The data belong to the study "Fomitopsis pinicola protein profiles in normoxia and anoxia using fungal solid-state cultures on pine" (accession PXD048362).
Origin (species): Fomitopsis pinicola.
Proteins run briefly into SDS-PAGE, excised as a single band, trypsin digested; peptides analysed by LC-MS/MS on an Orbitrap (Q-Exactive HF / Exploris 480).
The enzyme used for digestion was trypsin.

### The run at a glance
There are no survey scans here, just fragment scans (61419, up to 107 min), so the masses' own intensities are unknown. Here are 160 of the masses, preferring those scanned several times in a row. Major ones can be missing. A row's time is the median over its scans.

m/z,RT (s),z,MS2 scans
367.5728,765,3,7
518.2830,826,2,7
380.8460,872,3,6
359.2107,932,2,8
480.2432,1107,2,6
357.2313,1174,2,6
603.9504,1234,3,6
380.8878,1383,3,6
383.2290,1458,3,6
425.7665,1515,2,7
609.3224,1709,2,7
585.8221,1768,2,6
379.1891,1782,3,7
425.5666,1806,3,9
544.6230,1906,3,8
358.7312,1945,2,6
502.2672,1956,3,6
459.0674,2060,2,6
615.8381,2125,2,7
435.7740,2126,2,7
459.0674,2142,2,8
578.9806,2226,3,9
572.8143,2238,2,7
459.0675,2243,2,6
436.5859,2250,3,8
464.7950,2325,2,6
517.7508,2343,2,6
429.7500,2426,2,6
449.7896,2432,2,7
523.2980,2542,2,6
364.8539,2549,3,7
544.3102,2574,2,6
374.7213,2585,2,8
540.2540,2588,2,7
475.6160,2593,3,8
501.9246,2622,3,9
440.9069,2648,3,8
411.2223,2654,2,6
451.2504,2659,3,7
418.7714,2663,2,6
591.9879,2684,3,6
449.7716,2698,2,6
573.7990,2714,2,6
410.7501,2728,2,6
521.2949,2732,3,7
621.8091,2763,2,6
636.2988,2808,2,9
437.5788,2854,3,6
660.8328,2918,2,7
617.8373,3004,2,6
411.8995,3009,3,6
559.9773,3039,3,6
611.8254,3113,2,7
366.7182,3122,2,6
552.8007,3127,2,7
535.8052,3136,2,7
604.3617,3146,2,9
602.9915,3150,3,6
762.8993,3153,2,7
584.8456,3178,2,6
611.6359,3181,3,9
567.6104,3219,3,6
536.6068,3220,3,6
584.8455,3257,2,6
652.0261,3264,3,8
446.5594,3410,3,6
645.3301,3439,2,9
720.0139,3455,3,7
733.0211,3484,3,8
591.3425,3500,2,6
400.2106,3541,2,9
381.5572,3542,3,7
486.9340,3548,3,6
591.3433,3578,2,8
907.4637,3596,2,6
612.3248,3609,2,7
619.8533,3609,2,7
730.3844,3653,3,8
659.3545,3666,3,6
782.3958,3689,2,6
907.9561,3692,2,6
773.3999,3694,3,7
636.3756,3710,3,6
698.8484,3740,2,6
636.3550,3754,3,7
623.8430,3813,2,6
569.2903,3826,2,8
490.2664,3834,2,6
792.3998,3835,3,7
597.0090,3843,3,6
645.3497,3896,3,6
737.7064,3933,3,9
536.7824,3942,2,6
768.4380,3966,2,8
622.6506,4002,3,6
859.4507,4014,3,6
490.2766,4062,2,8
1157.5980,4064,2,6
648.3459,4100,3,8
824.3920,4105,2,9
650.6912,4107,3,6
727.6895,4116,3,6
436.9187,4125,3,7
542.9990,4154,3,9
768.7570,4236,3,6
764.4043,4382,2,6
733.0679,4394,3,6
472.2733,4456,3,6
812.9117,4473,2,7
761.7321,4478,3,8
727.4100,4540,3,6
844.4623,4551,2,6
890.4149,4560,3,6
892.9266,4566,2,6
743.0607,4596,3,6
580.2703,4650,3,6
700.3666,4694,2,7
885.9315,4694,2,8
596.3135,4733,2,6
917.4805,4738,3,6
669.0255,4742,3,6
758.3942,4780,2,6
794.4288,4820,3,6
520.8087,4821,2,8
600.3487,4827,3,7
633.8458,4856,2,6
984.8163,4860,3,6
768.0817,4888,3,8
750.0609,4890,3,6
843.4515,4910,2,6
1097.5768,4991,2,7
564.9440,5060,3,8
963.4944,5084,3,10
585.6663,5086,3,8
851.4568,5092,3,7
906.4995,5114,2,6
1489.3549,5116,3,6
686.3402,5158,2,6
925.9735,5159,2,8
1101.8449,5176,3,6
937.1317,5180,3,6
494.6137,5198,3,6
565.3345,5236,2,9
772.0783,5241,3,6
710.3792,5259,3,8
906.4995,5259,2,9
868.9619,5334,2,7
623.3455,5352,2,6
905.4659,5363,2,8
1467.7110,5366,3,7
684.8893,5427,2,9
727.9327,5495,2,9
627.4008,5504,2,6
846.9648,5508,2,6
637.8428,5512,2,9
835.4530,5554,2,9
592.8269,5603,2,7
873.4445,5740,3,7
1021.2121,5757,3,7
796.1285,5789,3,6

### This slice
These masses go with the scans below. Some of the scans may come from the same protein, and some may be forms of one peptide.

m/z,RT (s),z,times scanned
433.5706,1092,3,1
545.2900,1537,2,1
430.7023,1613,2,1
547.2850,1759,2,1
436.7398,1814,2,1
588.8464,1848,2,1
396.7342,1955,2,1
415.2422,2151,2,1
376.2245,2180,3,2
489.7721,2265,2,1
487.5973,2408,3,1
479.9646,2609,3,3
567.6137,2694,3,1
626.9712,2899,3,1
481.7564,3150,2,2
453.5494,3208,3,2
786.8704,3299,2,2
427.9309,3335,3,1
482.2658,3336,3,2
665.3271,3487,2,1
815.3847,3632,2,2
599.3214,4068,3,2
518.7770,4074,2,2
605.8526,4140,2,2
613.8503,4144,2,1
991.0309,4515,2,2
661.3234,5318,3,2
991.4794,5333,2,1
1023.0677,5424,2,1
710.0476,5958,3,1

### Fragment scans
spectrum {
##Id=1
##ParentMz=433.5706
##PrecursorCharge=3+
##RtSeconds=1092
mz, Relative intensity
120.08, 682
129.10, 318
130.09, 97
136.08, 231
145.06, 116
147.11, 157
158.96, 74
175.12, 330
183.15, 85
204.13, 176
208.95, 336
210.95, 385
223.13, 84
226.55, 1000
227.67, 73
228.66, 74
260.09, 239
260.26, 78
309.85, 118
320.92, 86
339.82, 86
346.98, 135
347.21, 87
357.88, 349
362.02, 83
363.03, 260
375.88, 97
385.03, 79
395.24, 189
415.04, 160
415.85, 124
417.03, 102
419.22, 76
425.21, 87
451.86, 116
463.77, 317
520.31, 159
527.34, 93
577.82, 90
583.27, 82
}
Suggested sequence: SGDIHYVPVRR (confidence 0.99)
Protein: Peptidase A1 domain-containing protein (FOMPIDRAFT_1022337, S8EKF6, Fomitopsis schrenkii)
Peak identities: 175.12 y_1; 463.77 y_7²⁺; 260.09 b_3; 136.08 immonium Y; 395.24 y_6²⁺; 520.31 y_8²⁺; 145.06 b_2; 527.34 y_4; 577.82 y_9²⁺; 347.21 y_8³⁺

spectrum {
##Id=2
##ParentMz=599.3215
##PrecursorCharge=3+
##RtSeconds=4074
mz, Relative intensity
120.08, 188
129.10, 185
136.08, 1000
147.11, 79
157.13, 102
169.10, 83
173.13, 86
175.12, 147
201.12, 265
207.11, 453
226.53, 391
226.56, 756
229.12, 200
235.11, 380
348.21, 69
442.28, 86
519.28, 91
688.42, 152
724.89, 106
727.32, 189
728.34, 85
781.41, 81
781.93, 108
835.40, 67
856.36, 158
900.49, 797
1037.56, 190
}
Suggested sequence: YALSNPLHPDVFPAVR (confidence 0.90)
Protein: sphinganine-1-phosphate aldolase (FOMPIDRAFT_1113557, S8EHW3, Fomitopsis schrenkii)
Peak identities: 136.08 immonium Y; 900.49 y_8; 207.11 a_2; 235.11 b_2; 201.12 int. LS; 1037.56 y_9; 120.08 immonium F; 688.42 y_6; 175.12 y_1; 724.89 y_13²⁺; 519.28 y_9²⁺; 173.13 int. LS-CO; 442.28 y_4; 169.10 int. PA; 781.41 y_14²⁺; 348.21 int. PLH

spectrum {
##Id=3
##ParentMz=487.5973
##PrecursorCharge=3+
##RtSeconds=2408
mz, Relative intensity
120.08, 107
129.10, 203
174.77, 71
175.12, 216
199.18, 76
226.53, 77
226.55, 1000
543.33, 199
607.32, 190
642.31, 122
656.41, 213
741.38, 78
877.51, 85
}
Suggested sequence: KSPDDVVITM[Oxidation]AIR (confidence 0.90)
Protein: 3-ketoacyl-CoA thiolase (FOMPIDRAFT_1059682, S8FTH8, Fomitopsis schrenkii)
Peak identities: 175.12 y_1; 656.41 y_6-CH4SO; 543.33 y_5-CH4SO; 607.32 y_5; 642.31 b_6; 741.38 b_7

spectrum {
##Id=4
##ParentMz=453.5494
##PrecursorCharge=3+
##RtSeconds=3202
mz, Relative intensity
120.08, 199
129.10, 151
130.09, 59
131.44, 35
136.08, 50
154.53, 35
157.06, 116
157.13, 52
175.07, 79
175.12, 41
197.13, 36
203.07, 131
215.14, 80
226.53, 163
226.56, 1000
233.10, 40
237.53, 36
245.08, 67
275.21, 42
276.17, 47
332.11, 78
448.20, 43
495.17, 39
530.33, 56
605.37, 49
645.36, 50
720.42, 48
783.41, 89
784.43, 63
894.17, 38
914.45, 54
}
Suggested sequence: SDELMTEMFKK (confidence 0.99)
Protein: 3-ketoacyl-CoA thiolase (FOMPIDRAFT_1059682, S8FTH8, Fomitopsis schrenkii)
Peak identities: 120.08 immonium F; 129.10 y_1-H2O; 203.07 b_2; 783.41 y_6; 175.07 a_2; 332.11 b_3; 130.09 y_1-NH3; 914.45 y_7; 275.21 y_2

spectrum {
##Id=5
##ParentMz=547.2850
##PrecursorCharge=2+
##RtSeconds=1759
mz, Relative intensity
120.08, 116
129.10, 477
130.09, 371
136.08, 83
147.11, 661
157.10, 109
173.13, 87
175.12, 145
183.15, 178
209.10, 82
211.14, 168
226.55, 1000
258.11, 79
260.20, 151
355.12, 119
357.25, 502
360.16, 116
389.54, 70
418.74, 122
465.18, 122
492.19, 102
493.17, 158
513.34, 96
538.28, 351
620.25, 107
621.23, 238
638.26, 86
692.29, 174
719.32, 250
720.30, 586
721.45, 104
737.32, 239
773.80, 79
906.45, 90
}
Suggested sequence: no confident match

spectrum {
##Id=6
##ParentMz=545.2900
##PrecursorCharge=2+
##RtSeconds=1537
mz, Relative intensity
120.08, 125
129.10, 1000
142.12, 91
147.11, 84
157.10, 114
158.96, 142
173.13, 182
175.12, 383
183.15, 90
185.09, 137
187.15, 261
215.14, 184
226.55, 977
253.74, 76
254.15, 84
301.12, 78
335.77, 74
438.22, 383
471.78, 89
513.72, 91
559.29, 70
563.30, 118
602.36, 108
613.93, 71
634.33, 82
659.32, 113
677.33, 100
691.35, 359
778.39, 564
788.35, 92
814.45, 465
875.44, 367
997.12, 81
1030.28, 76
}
Suggested sequence: LTPSGAGTMVR (confidence 0.99)
Protein: sphinganine-1-phosphate aldolase (FOMPIDRAFT_1113557, S8EHW3, Fomitopsis schrenkii)
Peak identities: 778.39 y_8; 175.12 y_1; 438.22 y_9²⁺; 875.44 y_9; 691.35 y_7; 187.15 a_2; 215.14 b_2; 563.30 y_5; 634.33 y_6

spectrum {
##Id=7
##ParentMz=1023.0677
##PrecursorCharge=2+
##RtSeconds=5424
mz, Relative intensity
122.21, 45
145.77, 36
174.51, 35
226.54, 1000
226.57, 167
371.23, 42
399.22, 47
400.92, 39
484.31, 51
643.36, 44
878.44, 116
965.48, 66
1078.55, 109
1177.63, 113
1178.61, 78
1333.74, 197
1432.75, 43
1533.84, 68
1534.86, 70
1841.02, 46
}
Suggested sequence: LIGDITVGVVLSPAATYEAR (confidence 0.90)
Protein: 3-ketoacyl-CoA thiolase (FOMPIDRAFT_1059682, S8FTH8, Fomitopsis schrenkii)
Peak identities: 1333.74 y_13; 878.44 y_8; 1177.63 y_11; 1078.55 y_10; 1534.86 y_15+i; 1533.84 y_15; 965.48 y_9; 399.22 b_4; 371.23 a_4

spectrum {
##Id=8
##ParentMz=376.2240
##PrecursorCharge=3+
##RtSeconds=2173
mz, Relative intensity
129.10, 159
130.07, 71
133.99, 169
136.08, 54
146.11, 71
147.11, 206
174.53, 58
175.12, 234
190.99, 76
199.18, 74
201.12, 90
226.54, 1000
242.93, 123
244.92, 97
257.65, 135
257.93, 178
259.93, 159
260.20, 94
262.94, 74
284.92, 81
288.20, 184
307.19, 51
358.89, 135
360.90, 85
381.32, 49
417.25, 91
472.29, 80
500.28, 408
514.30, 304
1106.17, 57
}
Suggested sequence: IRTEIPELR (confidence 0.99)
Protein: sphinganine-1-phosphate aldolase (FOMPIDRAFT_1113557, S8EHW3, Fomitopsis schrenkii)
Peak identities: 500.28 b_4; 514.30 y_4; 175.12 y_1; 288.20 y_2; 257.65 y_4²⁺; 417.25 y_3; 472.29 a_4; 307.19 b_5²⁺

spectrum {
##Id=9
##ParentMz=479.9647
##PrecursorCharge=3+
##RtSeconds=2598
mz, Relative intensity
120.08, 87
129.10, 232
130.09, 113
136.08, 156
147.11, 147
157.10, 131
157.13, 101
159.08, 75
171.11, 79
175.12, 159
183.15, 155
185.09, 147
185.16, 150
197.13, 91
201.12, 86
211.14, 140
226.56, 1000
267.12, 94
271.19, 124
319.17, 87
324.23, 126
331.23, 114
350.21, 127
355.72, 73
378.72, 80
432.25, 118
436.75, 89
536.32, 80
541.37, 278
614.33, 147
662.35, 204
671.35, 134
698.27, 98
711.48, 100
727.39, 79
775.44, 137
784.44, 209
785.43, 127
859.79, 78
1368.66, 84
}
Suggested sequence: RKAEELGLPILAK (confidence 0.99)
Protein: 3-ketoacyl-CoA thiolase (FOMPIDRAFT_1059682, S8FTH8, Fomitopsis schrenkii)
Peak identities: 541.37 y_5; 129.10 y_1-H2O; 784.44 b_7; 147.11 y_1; 614.33 b_5; 324.23 int. LPI; 271.19 y_5²⁺; 331.23 y_3; 130.09 y_1-NH3; 711.48 y_7; 201.12 y_2-NH3

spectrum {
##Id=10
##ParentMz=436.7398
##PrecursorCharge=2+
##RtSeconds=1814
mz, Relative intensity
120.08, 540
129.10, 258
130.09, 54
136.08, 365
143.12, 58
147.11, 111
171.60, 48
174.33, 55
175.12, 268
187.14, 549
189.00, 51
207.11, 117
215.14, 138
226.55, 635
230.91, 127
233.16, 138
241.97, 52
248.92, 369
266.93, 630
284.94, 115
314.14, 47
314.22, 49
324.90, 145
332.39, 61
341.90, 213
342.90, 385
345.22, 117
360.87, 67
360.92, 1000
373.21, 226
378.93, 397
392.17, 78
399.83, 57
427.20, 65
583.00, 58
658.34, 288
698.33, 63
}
Suggested sequence: unidentified

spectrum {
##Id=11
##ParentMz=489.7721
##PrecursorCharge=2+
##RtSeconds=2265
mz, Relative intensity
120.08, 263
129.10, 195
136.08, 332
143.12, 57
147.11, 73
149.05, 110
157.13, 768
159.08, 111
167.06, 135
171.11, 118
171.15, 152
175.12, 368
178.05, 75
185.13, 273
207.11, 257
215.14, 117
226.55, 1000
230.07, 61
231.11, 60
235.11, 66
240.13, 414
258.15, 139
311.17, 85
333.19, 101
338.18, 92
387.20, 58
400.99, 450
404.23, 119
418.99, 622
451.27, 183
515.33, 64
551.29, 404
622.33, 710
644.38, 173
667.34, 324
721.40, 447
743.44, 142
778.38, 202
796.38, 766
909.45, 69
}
Suggested sequence: ASVVAFASAR (confidence 0.99)
Protein: sphinganine-1-phosphate aldolase (FOMPIDRAFT_1113557, S8EHW3, Fomitopsis schrenkii)
Peak identities: 622.33 y_6; 721.40 y_7; 240.13 b_3-H2O; 551.29 y_5; 175.12 y_1; 120.08 immonium F; 258.15 b_3; 404.23 y_4; 159.08 b_2; 387.20 y_4-NH3

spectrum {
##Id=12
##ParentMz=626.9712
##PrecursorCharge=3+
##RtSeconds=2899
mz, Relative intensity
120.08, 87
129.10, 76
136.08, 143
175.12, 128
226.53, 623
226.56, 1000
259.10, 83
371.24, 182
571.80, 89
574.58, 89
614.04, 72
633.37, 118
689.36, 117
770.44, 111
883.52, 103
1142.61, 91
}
Suggested sequence: GGVDSSAYSGDIHYVPVR (confidence 0.90)
Protein: Peptidase A1 domain-containing protein (FOMPIDRAFT_1022337, S8EKF6, Fomitopsis schrenkii)
Peak identities: 371.24 y_3; 136.08 immonium Y; 175.12 y_1; 633.37 y_5; 770.44 y_6; 883.52 y_7; 1142.61 y_10; 571.80 y_10²⁺

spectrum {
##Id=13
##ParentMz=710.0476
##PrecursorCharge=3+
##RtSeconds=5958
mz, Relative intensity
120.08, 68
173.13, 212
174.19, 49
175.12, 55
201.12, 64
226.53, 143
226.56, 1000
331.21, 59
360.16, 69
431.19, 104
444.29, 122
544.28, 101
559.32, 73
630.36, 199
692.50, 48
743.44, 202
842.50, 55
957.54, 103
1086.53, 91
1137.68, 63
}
Suggested sequence: TVPFDALLGGAEDVLADLGVR (confidence 0.90)
Protein: Cytochrome b5 heme-binding domain-containing protein (FOMPIDRAFT_1138891, S8ERQ4, Fomitopsis schrenkii)
Peak identities: 173.13 a_2; 743.44 y_7; 630.36 y_6; 444.29 y_4; 431.19 int. PFDA; 957.54 y_9; 544.28 int. PFDAL; 559.32 y_5; 360.16 int. PFD; 120.08 immonium F; 201.12 b_2; 331.21 y_3; 175.12 y_1; 842.50 y_8

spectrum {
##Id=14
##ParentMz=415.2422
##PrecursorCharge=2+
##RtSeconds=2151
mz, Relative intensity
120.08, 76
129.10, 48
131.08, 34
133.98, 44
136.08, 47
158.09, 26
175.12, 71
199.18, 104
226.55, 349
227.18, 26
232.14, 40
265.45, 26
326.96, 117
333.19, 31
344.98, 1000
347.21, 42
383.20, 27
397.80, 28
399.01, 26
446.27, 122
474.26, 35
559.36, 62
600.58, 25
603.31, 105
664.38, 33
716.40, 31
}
Suggested sequence: LLEIEGR (confidence 0.90)
Protein: Structural maintenance of chromosomes protein (FOMPIDRAFT_1051977, S8FHM1, Fomitopsis schrenkii)
Peak identities: 603.31 y_5; 199.18 a_2; 175.12 y_1; 232.14 y_2; 474.26 y_4; 716.40 y_6; 158.09 y_1-NH3; 227.18 b_2

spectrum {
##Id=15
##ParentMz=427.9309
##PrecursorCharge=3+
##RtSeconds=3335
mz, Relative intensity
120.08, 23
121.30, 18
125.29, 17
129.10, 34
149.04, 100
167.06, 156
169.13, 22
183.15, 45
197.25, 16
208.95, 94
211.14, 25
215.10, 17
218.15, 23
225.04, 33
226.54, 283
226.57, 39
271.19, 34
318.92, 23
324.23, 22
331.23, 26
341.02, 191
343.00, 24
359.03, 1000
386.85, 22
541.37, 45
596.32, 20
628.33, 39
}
Against scan 9, the neutral mass is about 156.10 Da lighter. The peaks in common include scan 9's y_3, y_5 and y_5²⁺. Shifted by that mass: scan 9's b_7 to 628.33 (b_6 here).
Suggested sequence: KAEELGLPILAK (confidence 0.90)
Protein: 3-ketoacyl-CoA thiolase (FOMPIDRAFT_1059682, S8FTH8, Fomitopsis schrenkii)
Peak identities: 541.37 y_5; 628.33 b_6; 271.19 y_5²⁺; 129.10 y_1-H2O; 331.23 y_3; 218.15 y_2

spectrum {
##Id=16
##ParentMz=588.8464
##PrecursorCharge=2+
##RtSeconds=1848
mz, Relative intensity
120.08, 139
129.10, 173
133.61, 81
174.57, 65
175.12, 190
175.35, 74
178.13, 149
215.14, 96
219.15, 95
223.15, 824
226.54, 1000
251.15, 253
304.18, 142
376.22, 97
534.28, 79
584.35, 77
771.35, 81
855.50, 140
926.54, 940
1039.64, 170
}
Suggested sequence: HIATAVAGLAPR (confidence 0.90)
Protein: 3-ketoacyl-CoA thiolase (FOMPIDRAFT_1059682, S8FTH8, Fomitopsis schrenkii)
Peak identities: 926.54 y_10; 223.15 a_2; 251.15 b_2; 175.12 y_1; 304.18 b_3-H2O; 855.50 y_9; 584.35 y_6

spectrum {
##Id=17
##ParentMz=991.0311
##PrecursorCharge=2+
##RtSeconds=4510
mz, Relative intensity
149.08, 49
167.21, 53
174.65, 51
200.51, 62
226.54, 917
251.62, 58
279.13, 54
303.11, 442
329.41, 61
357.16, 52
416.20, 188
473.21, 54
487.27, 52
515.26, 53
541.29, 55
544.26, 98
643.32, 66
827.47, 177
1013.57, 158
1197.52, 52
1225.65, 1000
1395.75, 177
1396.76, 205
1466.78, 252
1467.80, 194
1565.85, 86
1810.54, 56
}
Suggested sequence: C[Carbamidomethyl]AALVAGIPDSVPIQTVNR (confidence 0.90)
Protein: 3-ketoacyl-CoA thiolase (FOMPIDRAFT_1059682, S8FTH8, Fomitopsis schrenkii)
Peak identities: 1225.65 y_11; 303.11 b_3; 1466.78 y_14; 1396.76 y_13+i; 416.20 b_4; 827.47 y_7; 1395.75 y_13; 1013.57 y_9; 1565.85 y_15; 643.32 b_7; 515.26 b_5; 487.27 a_5

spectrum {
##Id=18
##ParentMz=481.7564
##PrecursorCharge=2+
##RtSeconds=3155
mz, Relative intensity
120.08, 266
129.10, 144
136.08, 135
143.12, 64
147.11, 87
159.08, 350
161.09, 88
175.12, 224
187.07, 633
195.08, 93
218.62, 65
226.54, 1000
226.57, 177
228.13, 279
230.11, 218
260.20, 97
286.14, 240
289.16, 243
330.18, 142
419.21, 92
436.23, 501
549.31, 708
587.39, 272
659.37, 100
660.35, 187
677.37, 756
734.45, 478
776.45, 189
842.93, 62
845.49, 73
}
Suggested sequence: DAVQIFGGR (confidence 0.99)
Protein: Cytochrome b5 heme-binding domain-containing protein (FOMPIDRAFT_1138891, S8ERQ4, Fomitopsis schrenkii)
Peak identities: 677.37 y_6; 549.31 y_5; 187.07 b_2; 436.23 y_4; 159.08 a_2; 228.13 int. VQ; 120.08 immonium F; 289.16 y_3; 286.14 b_3; 175.12 y_1; 776.45 y_7; 660.35 y_6-NH3; 419.21 y_4-NH3; 218.62 y_4²⁺

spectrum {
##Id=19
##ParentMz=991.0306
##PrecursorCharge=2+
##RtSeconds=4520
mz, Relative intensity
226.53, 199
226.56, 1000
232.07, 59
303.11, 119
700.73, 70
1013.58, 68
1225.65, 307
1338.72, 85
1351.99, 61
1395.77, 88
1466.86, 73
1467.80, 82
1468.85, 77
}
Same precursor as scan 17 and at about the same time. Shared peaks include that scan's b_3, y_9, y_11 and y_13.
Suggested sequence: C[Carbamidomethyl]AALVAGIPDSVPIQTVNR (confidence 0.90)
Protein: 3-ketoacyl-CoA thiolase (FOMPIDRAFT_1059682, S8FTH8, Fomitopsis schrenkii)
Peak identities: 1225.65 y_11; 303.11 b_3; 1395.77 y_13; 1338.72 y_12; 1013.58 y_9; 232.07 b_2

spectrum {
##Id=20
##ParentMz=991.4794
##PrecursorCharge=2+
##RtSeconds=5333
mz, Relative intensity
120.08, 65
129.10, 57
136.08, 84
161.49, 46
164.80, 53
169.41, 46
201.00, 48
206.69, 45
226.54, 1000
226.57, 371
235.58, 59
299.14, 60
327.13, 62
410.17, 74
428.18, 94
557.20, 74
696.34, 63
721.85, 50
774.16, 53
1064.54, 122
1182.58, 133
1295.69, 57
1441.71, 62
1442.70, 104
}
Suggested sequence: YYTIYDVGQDAVGFATAK (confidence 0.60)
Protein: Peptidase A1 domain-containing protein (FOMPIDRAFT_1022337, S8EKF6, Fomitopsis schrenkii), if the peptide is right
Peak identities: 1064.54 y_11; 428.18 b_3; 136.08 immonium Y; 410.17 b_3-H2O; 120.08 immonium F; 327.13 b_2; 1441.71 y_14; 299.14 a_2; 129.10 y_1-H2O

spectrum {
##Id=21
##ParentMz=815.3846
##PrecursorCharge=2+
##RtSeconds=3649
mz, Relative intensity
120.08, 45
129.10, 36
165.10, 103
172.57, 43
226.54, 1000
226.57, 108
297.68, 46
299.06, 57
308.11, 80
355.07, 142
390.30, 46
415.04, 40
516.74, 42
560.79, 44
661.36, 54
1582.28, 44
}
Suggested sequence: FC[Carbamidomethyl]SSGLM[Oxidation]AVTDIANK (confidence 0.60)
Protein: 3-ketoacyl-CoA thiolase (FOMPIDRAFT_1059682, S8FTH8, Fomitopsis schrenkii), if the peptide is right
Peak identities: 308.11 b_2; 661.36 y_6; 120.08 immonium F; 129.10 y_1-H2O

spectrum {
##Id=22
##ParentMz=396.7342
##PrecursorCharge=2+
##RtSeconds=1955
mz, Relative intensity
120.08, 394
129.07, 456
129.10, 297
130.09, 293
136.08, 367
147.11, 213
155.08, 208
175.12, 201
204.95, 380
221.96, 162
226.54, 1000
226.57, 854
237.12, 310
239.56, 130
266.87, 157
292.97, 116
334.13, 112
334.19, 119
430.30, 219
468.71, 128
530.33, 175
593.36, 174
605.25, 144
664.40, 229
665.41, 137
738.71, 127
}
Suggested sequence: GAAYLGIK (confidence 0.85)
Protein: sphinganine-1-phosphate aldolase (FOMPIDRAFT_1113557, S8EHW3, Fomitopsis schrenkii)
Peak identities: 129.07 b_2; 136.08 immonium Y; 129.10 y_1-H2O; 130.09 y_1-NH3; 664.40 y_6; 430.30 y_4; 147.11 y_1; 593.36 y_5

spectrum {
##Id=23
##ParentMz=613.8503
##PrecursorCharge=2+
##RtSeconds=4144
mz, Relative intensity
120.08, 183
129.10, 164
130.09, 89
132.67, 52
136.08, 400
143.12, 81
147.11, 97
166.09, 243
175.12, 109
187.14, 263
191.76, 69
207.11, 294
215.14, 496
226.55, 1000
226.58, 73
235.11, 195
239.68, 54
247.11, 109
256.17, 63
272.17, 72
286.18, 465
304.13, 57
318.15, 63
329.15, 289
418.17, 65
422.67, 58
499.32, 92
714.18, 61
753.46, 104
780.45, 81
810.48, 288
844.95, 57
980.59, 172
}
Suggested sequence: VM[Oxidation]GIGPSIAIPR (confidence 0.99)
Protein: 3-ketoacyl-CoA thiolase (FOMPIDRAFT_1059682, S8FTH8, Fomitopsis schrenkii)
Peak identities: 810.48 y_8; 980.59 y_10; 247.11 b_2; 175.12 y_1; 753.46 y_7; 272.17 y_2; 304.13 b_3

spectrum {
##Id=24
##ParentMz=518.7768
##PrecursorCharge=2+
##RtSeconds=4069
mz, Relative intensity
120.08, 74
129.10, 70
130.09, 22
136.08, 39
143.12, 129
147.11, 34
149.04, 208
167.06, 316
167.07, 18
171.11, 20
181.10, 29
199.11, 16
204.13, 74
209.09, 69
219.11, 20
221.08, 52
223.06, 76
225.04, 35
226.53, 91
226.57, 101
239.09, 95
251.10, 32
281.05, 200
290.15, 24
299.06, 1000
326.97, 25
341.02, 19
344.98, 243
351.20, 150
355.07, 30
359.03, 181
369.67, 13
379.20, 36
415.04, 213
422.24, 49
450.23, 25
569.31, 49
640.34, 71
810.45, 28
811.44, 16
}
Suggested sequence: EPGLAFAFGK (confidence 0.99)
Protein: Peptidase A1 domain-containing protein (FOMPIDRAFT_1022337, S8EKF6, Fomitopsis schrenkii)
Peak identities: 351.20 y_3; 204.13 y_2; 120.08 immonium F; 640.34 y_6; 129.10 y_1-H2O; 209.09 b_2-H2O; 569.31 y_5; 422.24 y_4; 379.20 b_4-H2O; 147.11 y_1; 810.45 y_8; 450.23 b_5-H2O; 130.09 y_1-NH3; 199.11 a_2

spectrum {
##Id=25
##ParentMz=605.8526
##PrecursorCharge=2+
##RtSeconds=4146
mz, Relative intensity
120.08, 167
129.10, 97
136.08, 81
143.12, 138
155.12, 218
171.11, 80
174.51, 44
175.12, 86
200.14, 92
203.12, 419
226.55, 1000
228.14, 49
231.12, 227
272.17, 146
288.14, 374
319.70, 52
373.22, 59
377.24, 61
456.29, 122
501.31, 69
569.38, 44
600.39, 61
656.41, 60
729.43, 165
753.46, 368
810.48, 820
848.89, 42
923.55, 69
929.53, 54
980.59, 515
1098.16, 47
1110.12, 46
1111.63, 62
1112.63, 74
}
Compared with scan 23, the neutral mass is about 16.00 Da lighter. Shared peaks include that scan's y_1, y_2, y_7, y_8 and y_10. Moved by the same mass: scan 23's b_2 to 231.12, b_3 to 288.14.
Suggested sequence: VMGIGPSIAIPR (confidence 0.99)
Protein: 3-ketoacyl-CoA thiolase (FOMPIDRAFT_1059682, S8FTH8, Fomitopsis schrenkii)
Peak identities: 810.48 y_8; 980.59 y_10; 203.12 a_2; 288.14 b_3; 753.46 y_7; 231.12 b_2; 272.17 y_2; 143.12 int. GI-CO; 456.29 y_4; 175.12 y_1; 171.11 int. GI; 1112.63 y_11+i; 923.55 y_9; 1111.63 y_11; 377.24 y_7²⁺; 656.41 y_6; 319.70 y_6-H2O²⁺; 228.14 int. GIG; 569.38 y_5

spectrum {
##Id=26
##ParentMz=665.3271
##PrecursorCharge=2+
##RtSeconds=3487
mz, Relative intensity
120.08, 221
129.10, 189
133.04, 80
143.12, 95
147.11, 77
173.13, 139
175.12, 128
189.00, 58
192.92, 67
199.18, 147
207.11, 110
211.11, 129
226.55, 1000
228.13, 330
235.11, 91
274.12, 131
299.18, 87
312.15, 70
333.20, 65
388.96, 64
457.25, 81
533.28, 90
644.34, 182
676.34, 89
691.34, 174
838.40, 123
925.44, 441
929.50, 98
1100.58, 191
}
Suggested sequence: unidentified

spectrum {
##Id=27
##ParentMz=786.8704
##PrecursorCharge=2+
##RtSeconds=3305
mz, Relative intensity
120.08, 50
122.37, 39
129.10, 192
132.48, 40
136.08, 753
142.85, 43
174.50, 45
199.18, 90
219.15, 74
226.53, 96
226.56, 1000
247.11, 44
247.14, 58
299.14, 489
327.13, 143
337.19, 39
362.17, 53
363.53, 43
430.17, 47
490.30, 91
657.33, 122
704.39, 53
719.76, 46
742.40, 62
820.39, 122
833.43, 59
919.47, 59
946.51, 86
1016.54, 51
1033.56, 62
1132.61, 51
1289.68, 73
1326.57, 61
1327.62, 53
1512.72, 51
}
Suggested sequence: FVDEYVYPDAQAR (confidence 0.90)
Protein: Cytochrome b5 heme-binding domain-containing protein (FOMPIDRAFT_1138891, S8ERQ4, Fomitopsis schrenkii)
Peak identities: 136.08 immonium Y; 657.33 y_6; 820.39 y_7; 219.15 a_2; 1326.57 y_11; 919.47 y_8; 247.14 b_2; 362.17 b_3; 120.08 immonium F
Probably co-isolated: YYAGWADKIAGQSLEVDNKTK (3+), giving 327.13 b_2; 490.30 y_4; 704.39 y_6; 833.43 y_7; 946.51 y_8

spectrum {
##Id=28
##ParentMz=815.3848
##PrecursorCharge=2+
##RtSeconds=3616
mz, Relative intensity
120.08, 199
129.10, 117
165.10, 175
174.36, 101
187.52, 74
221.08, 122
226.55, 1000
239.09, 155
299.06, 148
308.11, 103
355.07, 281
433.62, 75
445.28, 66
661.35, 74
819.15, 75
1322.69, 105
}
Suggested sequence: FC[Carbamidomethyl]SSGLM[Oxidation]AVTDIANK (confidence 0.60)
Protein: 3-ketoacyl-CoA thiolase (FOMPIDRAFT_1059682, S8FTH8, Fomitopsis schrenkii), if the peptide is right
Peak identities: 120.08 immonium F; 129.10 y_1-H2O; 308.11 b_2; 661.35 y_6; 445.28 y_4

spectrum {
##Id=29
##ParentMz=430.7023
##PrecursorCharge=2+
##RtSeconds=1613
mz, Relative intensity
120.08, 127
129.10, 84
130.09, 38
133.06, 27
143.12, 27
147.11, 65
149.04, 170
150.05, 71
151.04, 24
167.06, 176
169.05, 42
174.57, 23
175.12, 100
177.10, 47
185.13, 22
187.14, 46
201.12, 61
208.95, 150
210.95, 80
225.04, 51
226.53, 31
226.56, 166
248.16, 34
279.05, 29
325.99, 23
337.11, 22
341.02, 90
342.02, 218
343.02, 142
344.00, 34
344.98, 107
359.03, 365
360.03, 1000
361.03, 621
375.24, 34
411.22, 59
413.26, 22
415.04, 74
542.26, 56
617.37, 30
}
Suggested sequence: GGGFMYTK (confidence 0.90)
Protein: 3-ketoacyl-CoA thiolase (FOMPIDRAFT_1059682, S8FTH8, Fomitopsis schrenkii)
Peak identities: 120.08 immonium F; 129.10 y_1-H2O; 147.11 y_1; 411.22 y_3; 542.26 y_4; 130.09 y_1-NH3; 248.16 y_2

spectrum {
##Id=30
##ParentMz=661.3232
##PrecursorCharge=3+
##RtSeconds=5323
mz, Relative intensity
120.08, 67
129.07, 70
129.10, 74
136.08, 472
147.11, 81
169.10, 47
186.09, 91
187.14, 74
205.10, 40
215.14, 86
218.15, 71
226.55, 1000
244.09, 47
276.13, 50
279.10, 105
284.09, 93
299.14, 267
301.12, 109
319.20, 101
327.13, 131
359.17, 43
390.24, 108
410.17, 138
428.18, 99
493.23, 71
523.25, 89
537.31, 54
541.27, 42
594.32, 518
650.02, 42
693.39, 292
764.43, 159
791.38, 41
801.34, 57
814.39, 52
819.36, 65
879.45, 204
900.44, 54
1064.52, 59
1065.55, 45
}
Suggested sequence: YYTIYDVGQDAVGFATAK (confidence 0.99)
Protein: Peptidase A1 domain-containing protein (FOMPIDRAFT_1022337, S8EKF6, Fomitopsis schrenkii)
Peak identities: 594.32 y_6; 136.08 immonium Y; 693.39 y_7; 299.14 a_2; 879.45 y_9; 764.43 y_8; 410.17 b_3-H2O; 327.13 b_2; 301.12 int. GQD; 390.24 y_4; 279.10 int. YD; 319.20 y_3; 428.18 b_3; 186.09 int. GQ; 523.25 b_4-H2O; 215.14 int. TI; 147.11 y_1; 187.14 int. TI-CO; 129.10 y_1-H2O; 218.15 y_2; 120.08 immonium F; 819.36 b_6; 1064.52 y_11; 801.34 b_6-H2O; 537.31 y_5; 276.13 int. GFA; 244.09 int. QD; 541.27 b_4; 205.10 int. GF

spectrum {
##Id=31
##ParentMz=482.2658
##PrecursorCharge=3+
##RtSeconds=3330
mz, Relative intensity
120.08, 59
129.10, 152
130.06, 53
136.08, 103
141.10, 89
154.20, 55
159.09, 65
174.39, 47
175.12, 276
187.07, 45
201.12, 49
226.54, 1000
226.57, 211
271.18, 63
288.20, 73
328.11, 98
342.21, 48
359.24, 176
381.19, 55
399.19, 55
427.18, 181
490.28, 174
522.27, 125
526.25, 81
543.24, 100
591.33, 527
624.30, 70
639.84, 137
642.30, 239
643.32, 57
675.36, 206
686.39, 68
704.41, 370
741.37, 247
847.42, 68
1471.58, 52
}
Compared with scan 3, the neutral mass is about 15.99 Da lighter. The peaks in common include that scan's b_6, b_7 and y_1. Shifted by that mass: scan 3's y_5 to 591.33.
Suggested sequence: KSPDDVVITMAIR (confidence 0.99)
Protein: 3-ketoacyl-CoA thiolase (FOMPIDRAFT_1059682, S8FTH8, Fomitopsis schrenkii)
Peak identities: 591.33 y_5; 704.41 y_6; 175.12 y_1; 741.37 b_7; 642.30 b_6; 427.18 int. PDDV; 359.24 y_3; 490.28 y_4; 543.24 b_5; 328.11 int. PDD; 288.20 y_2; 624.30 b_6-H2O; 271.18 y_2-NH3; 342.21 y_3-NH3

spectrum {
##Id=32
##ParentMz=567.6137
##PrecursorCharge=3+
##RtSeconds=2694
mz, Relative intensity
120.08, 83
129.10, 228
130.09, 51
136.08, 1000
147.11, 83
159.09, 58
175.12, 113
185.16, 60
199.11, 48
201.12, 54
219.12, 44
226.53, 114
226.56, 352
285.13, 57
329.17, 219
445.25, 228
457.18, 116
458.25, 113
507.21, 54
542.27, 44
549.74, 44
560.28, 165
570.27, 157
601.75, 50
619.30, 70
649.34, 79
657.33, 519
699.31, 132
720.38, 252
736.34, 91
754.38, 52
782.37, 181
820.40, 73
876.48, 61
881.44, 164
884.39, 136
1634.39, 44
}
Suggested sequence: KFVDEYVYPDAQAR (confidence 0.99)
Protein: Cytochrome b5 heme-binding domain-containing protein (FOMPIDRAFT_1138891, S8ERQ4, Fomitopsis schrenkii)
Peak identities: 136.08 immonium Y; 657.33 y_6; 445.25 y_4; 329.17 y_6²⁺; 782.37 b_6; 560.28 y_5; 881.44 b_7; 175.12 y_1; 120.08 immonium F; 820.40 y_7; 619.30 b_5; 507.21 int. VDEY; 754.38 a_6; 542.27 y_5-H2O

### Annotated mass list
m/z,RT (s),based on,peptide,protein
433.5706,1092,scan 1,SGDIHYVPVRR,Peptidase A1 domain-containing protein (S8EKF6)
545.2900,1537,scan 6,LTPSGAGTMVR,sphinganine-1-phosphate aldolase (S8EHW3)
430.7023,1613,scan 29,GGGFMYTK,3-ketoacyl-CoA thiolase (S8FTH8)
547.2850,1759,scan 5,unknown,-
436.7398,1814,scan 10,unknown,-
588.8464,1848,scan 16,HIATAVAGLAPR,3-ketoacyl-CoA thiolase (S8FTH8)
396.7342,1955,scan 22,GAAYLGIK,sphinganine-1-phosphate aldolase (S8EHW3)
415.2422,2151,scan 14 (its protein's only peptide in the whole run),LLEIEGR,Structural maintenance of chromosomes protein (S8FHM1) (rests on one peptide)
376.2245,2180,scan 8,IRTEIPELR,sphinganine-1-phosphate aldolase (S8EHW3)
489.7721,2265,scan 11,ASVVAFASAR,sphinganine-1-phosphate aldolase (S8EHW3)
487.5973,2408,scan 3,KSPDDVVITM[Oxidation]AIR,3-ketoacyl-CoA thiolase (S8FTH8)
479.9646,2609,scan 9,RKAEELGLPILAK,3-ketoacyl-CoA thiolase (S8FTH8)
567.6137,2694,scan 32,KFVDEYVYPDAQAR,Cytochrome b5 heme-binding domain-containing protein (S8ERQ4)
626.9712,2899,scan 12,GGVDSSAYSGDIHYVPVR,Peptidase A1 domain-containing protein (S8EKF6)
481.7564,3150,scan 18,DAVQIFGGR,Cytochrome b5 heme-binding domain-containing protein (S8ERQ4)
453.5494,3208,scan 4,SDELMTEMFKK,3-ketoacyl-CoA thiolase (S8FTH8)
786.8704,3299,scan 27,FVDEYVYPDAQAR,Cytochrome b5 heme-binding domain-containing protein (S8ERQ4)
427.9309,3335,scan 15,KAEELGLPILAK,3-ketoacyl-CoA thiolase (S8FTH8)
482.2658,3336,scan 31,KSPDDVVITMAIR,3-ketoacyl-CoA thiolase (S8FTH8)
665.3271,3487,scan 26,unknown,-
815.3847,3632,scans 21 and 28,FC[Carbamidomethyl]SSGLM[Oxidation]AVTDIANK (uncertain),"3-ketoacyl-CoA thiolase (S8FTH8), if the peptide is right"
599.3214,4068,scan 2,YALSNPLHPDVFPAVR,sphinganine-1-phosphate aldolase (S8EHW3)
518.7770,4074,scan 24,EPGLAFAFGK,Peptidase A1 domain-containing protein (S8EKF6)
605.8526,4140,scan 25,VMGIGPSIAIPR,3-ketoacyl-CoA thiolase (S8FTH8)
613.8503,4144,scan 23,VM[Oxidation]GIGPSIAIPR,3-ketoacyl-CoA thiolase (S8FTH8)
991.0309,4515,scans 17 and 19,C[Carbamidomethyl]AALVAGIPDSVPIQTVNR,3-ketoacyl-CoA thiolase (S8FTH8)
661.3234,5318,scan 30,YYTIYDVGQDAVGFATAK,Peptidase A1 domain-containing protein (S8EKF6)
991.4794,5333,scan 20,YYTIYDVGQDAVGFATAK (uncertain),"Peptidase A1 domain-containing protein (S8EKF6), if the peptide is right"
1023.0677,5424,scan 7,LIGDITVGVVLSPAATYEAR,3-ketoacyl-CoA thiolase (S8FTH8)
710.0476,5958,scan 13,TVPFDALLGGAEDVLADLGVR,Cytochrome b5 heme-binding domain-containing protein (S8ERQ4)

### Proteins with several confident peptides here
- Scans 1, 12, 24 and 30: 4 peptides of Peptidase A1 domain-containing protein (FOMPIDRAFT_1022337, S8EKF6, Fomitopsis schrenkii). These scans cover residues 197-206, 258-276 and 399-416 of its 416 residues. Scan 20 may belong here too.
- Scans 2, 6, 8, 11 and 22: 5 peptides of sphinganine-1-phosphate aldolase (FOMPIDRAFT_1113557, S8EHW3, Fomitopsis schrenkii). These scans cover residues 160-175, 241-248, 428-436, 443-452 and 513-523 of its 552 residues.
- Scans 3, 4, 7, 9, 15, 16, 17, 19, 23, 25, 29 and 31: 9 peptides of 3-ketoacyl-CoA thiolase (FOMPIDRAFT_1059682, S8FTH8, Fomitopsis schrenkii). These scans cover residues 26-38, 46-64, 75-113 and 287-323 of its 420 residues. Scans 21 and 28 may belong here too.
- Scans 13, 18, 27 and 32: 4 peptides of Cytochrome b5 heme-binding domain-containing protein (FOMPIDRAFT_1138891, S8ERQ4, Fomitopsis schrenkii). These scans cover residues 133-146, 463-471 and 488-508 of its 520 residues.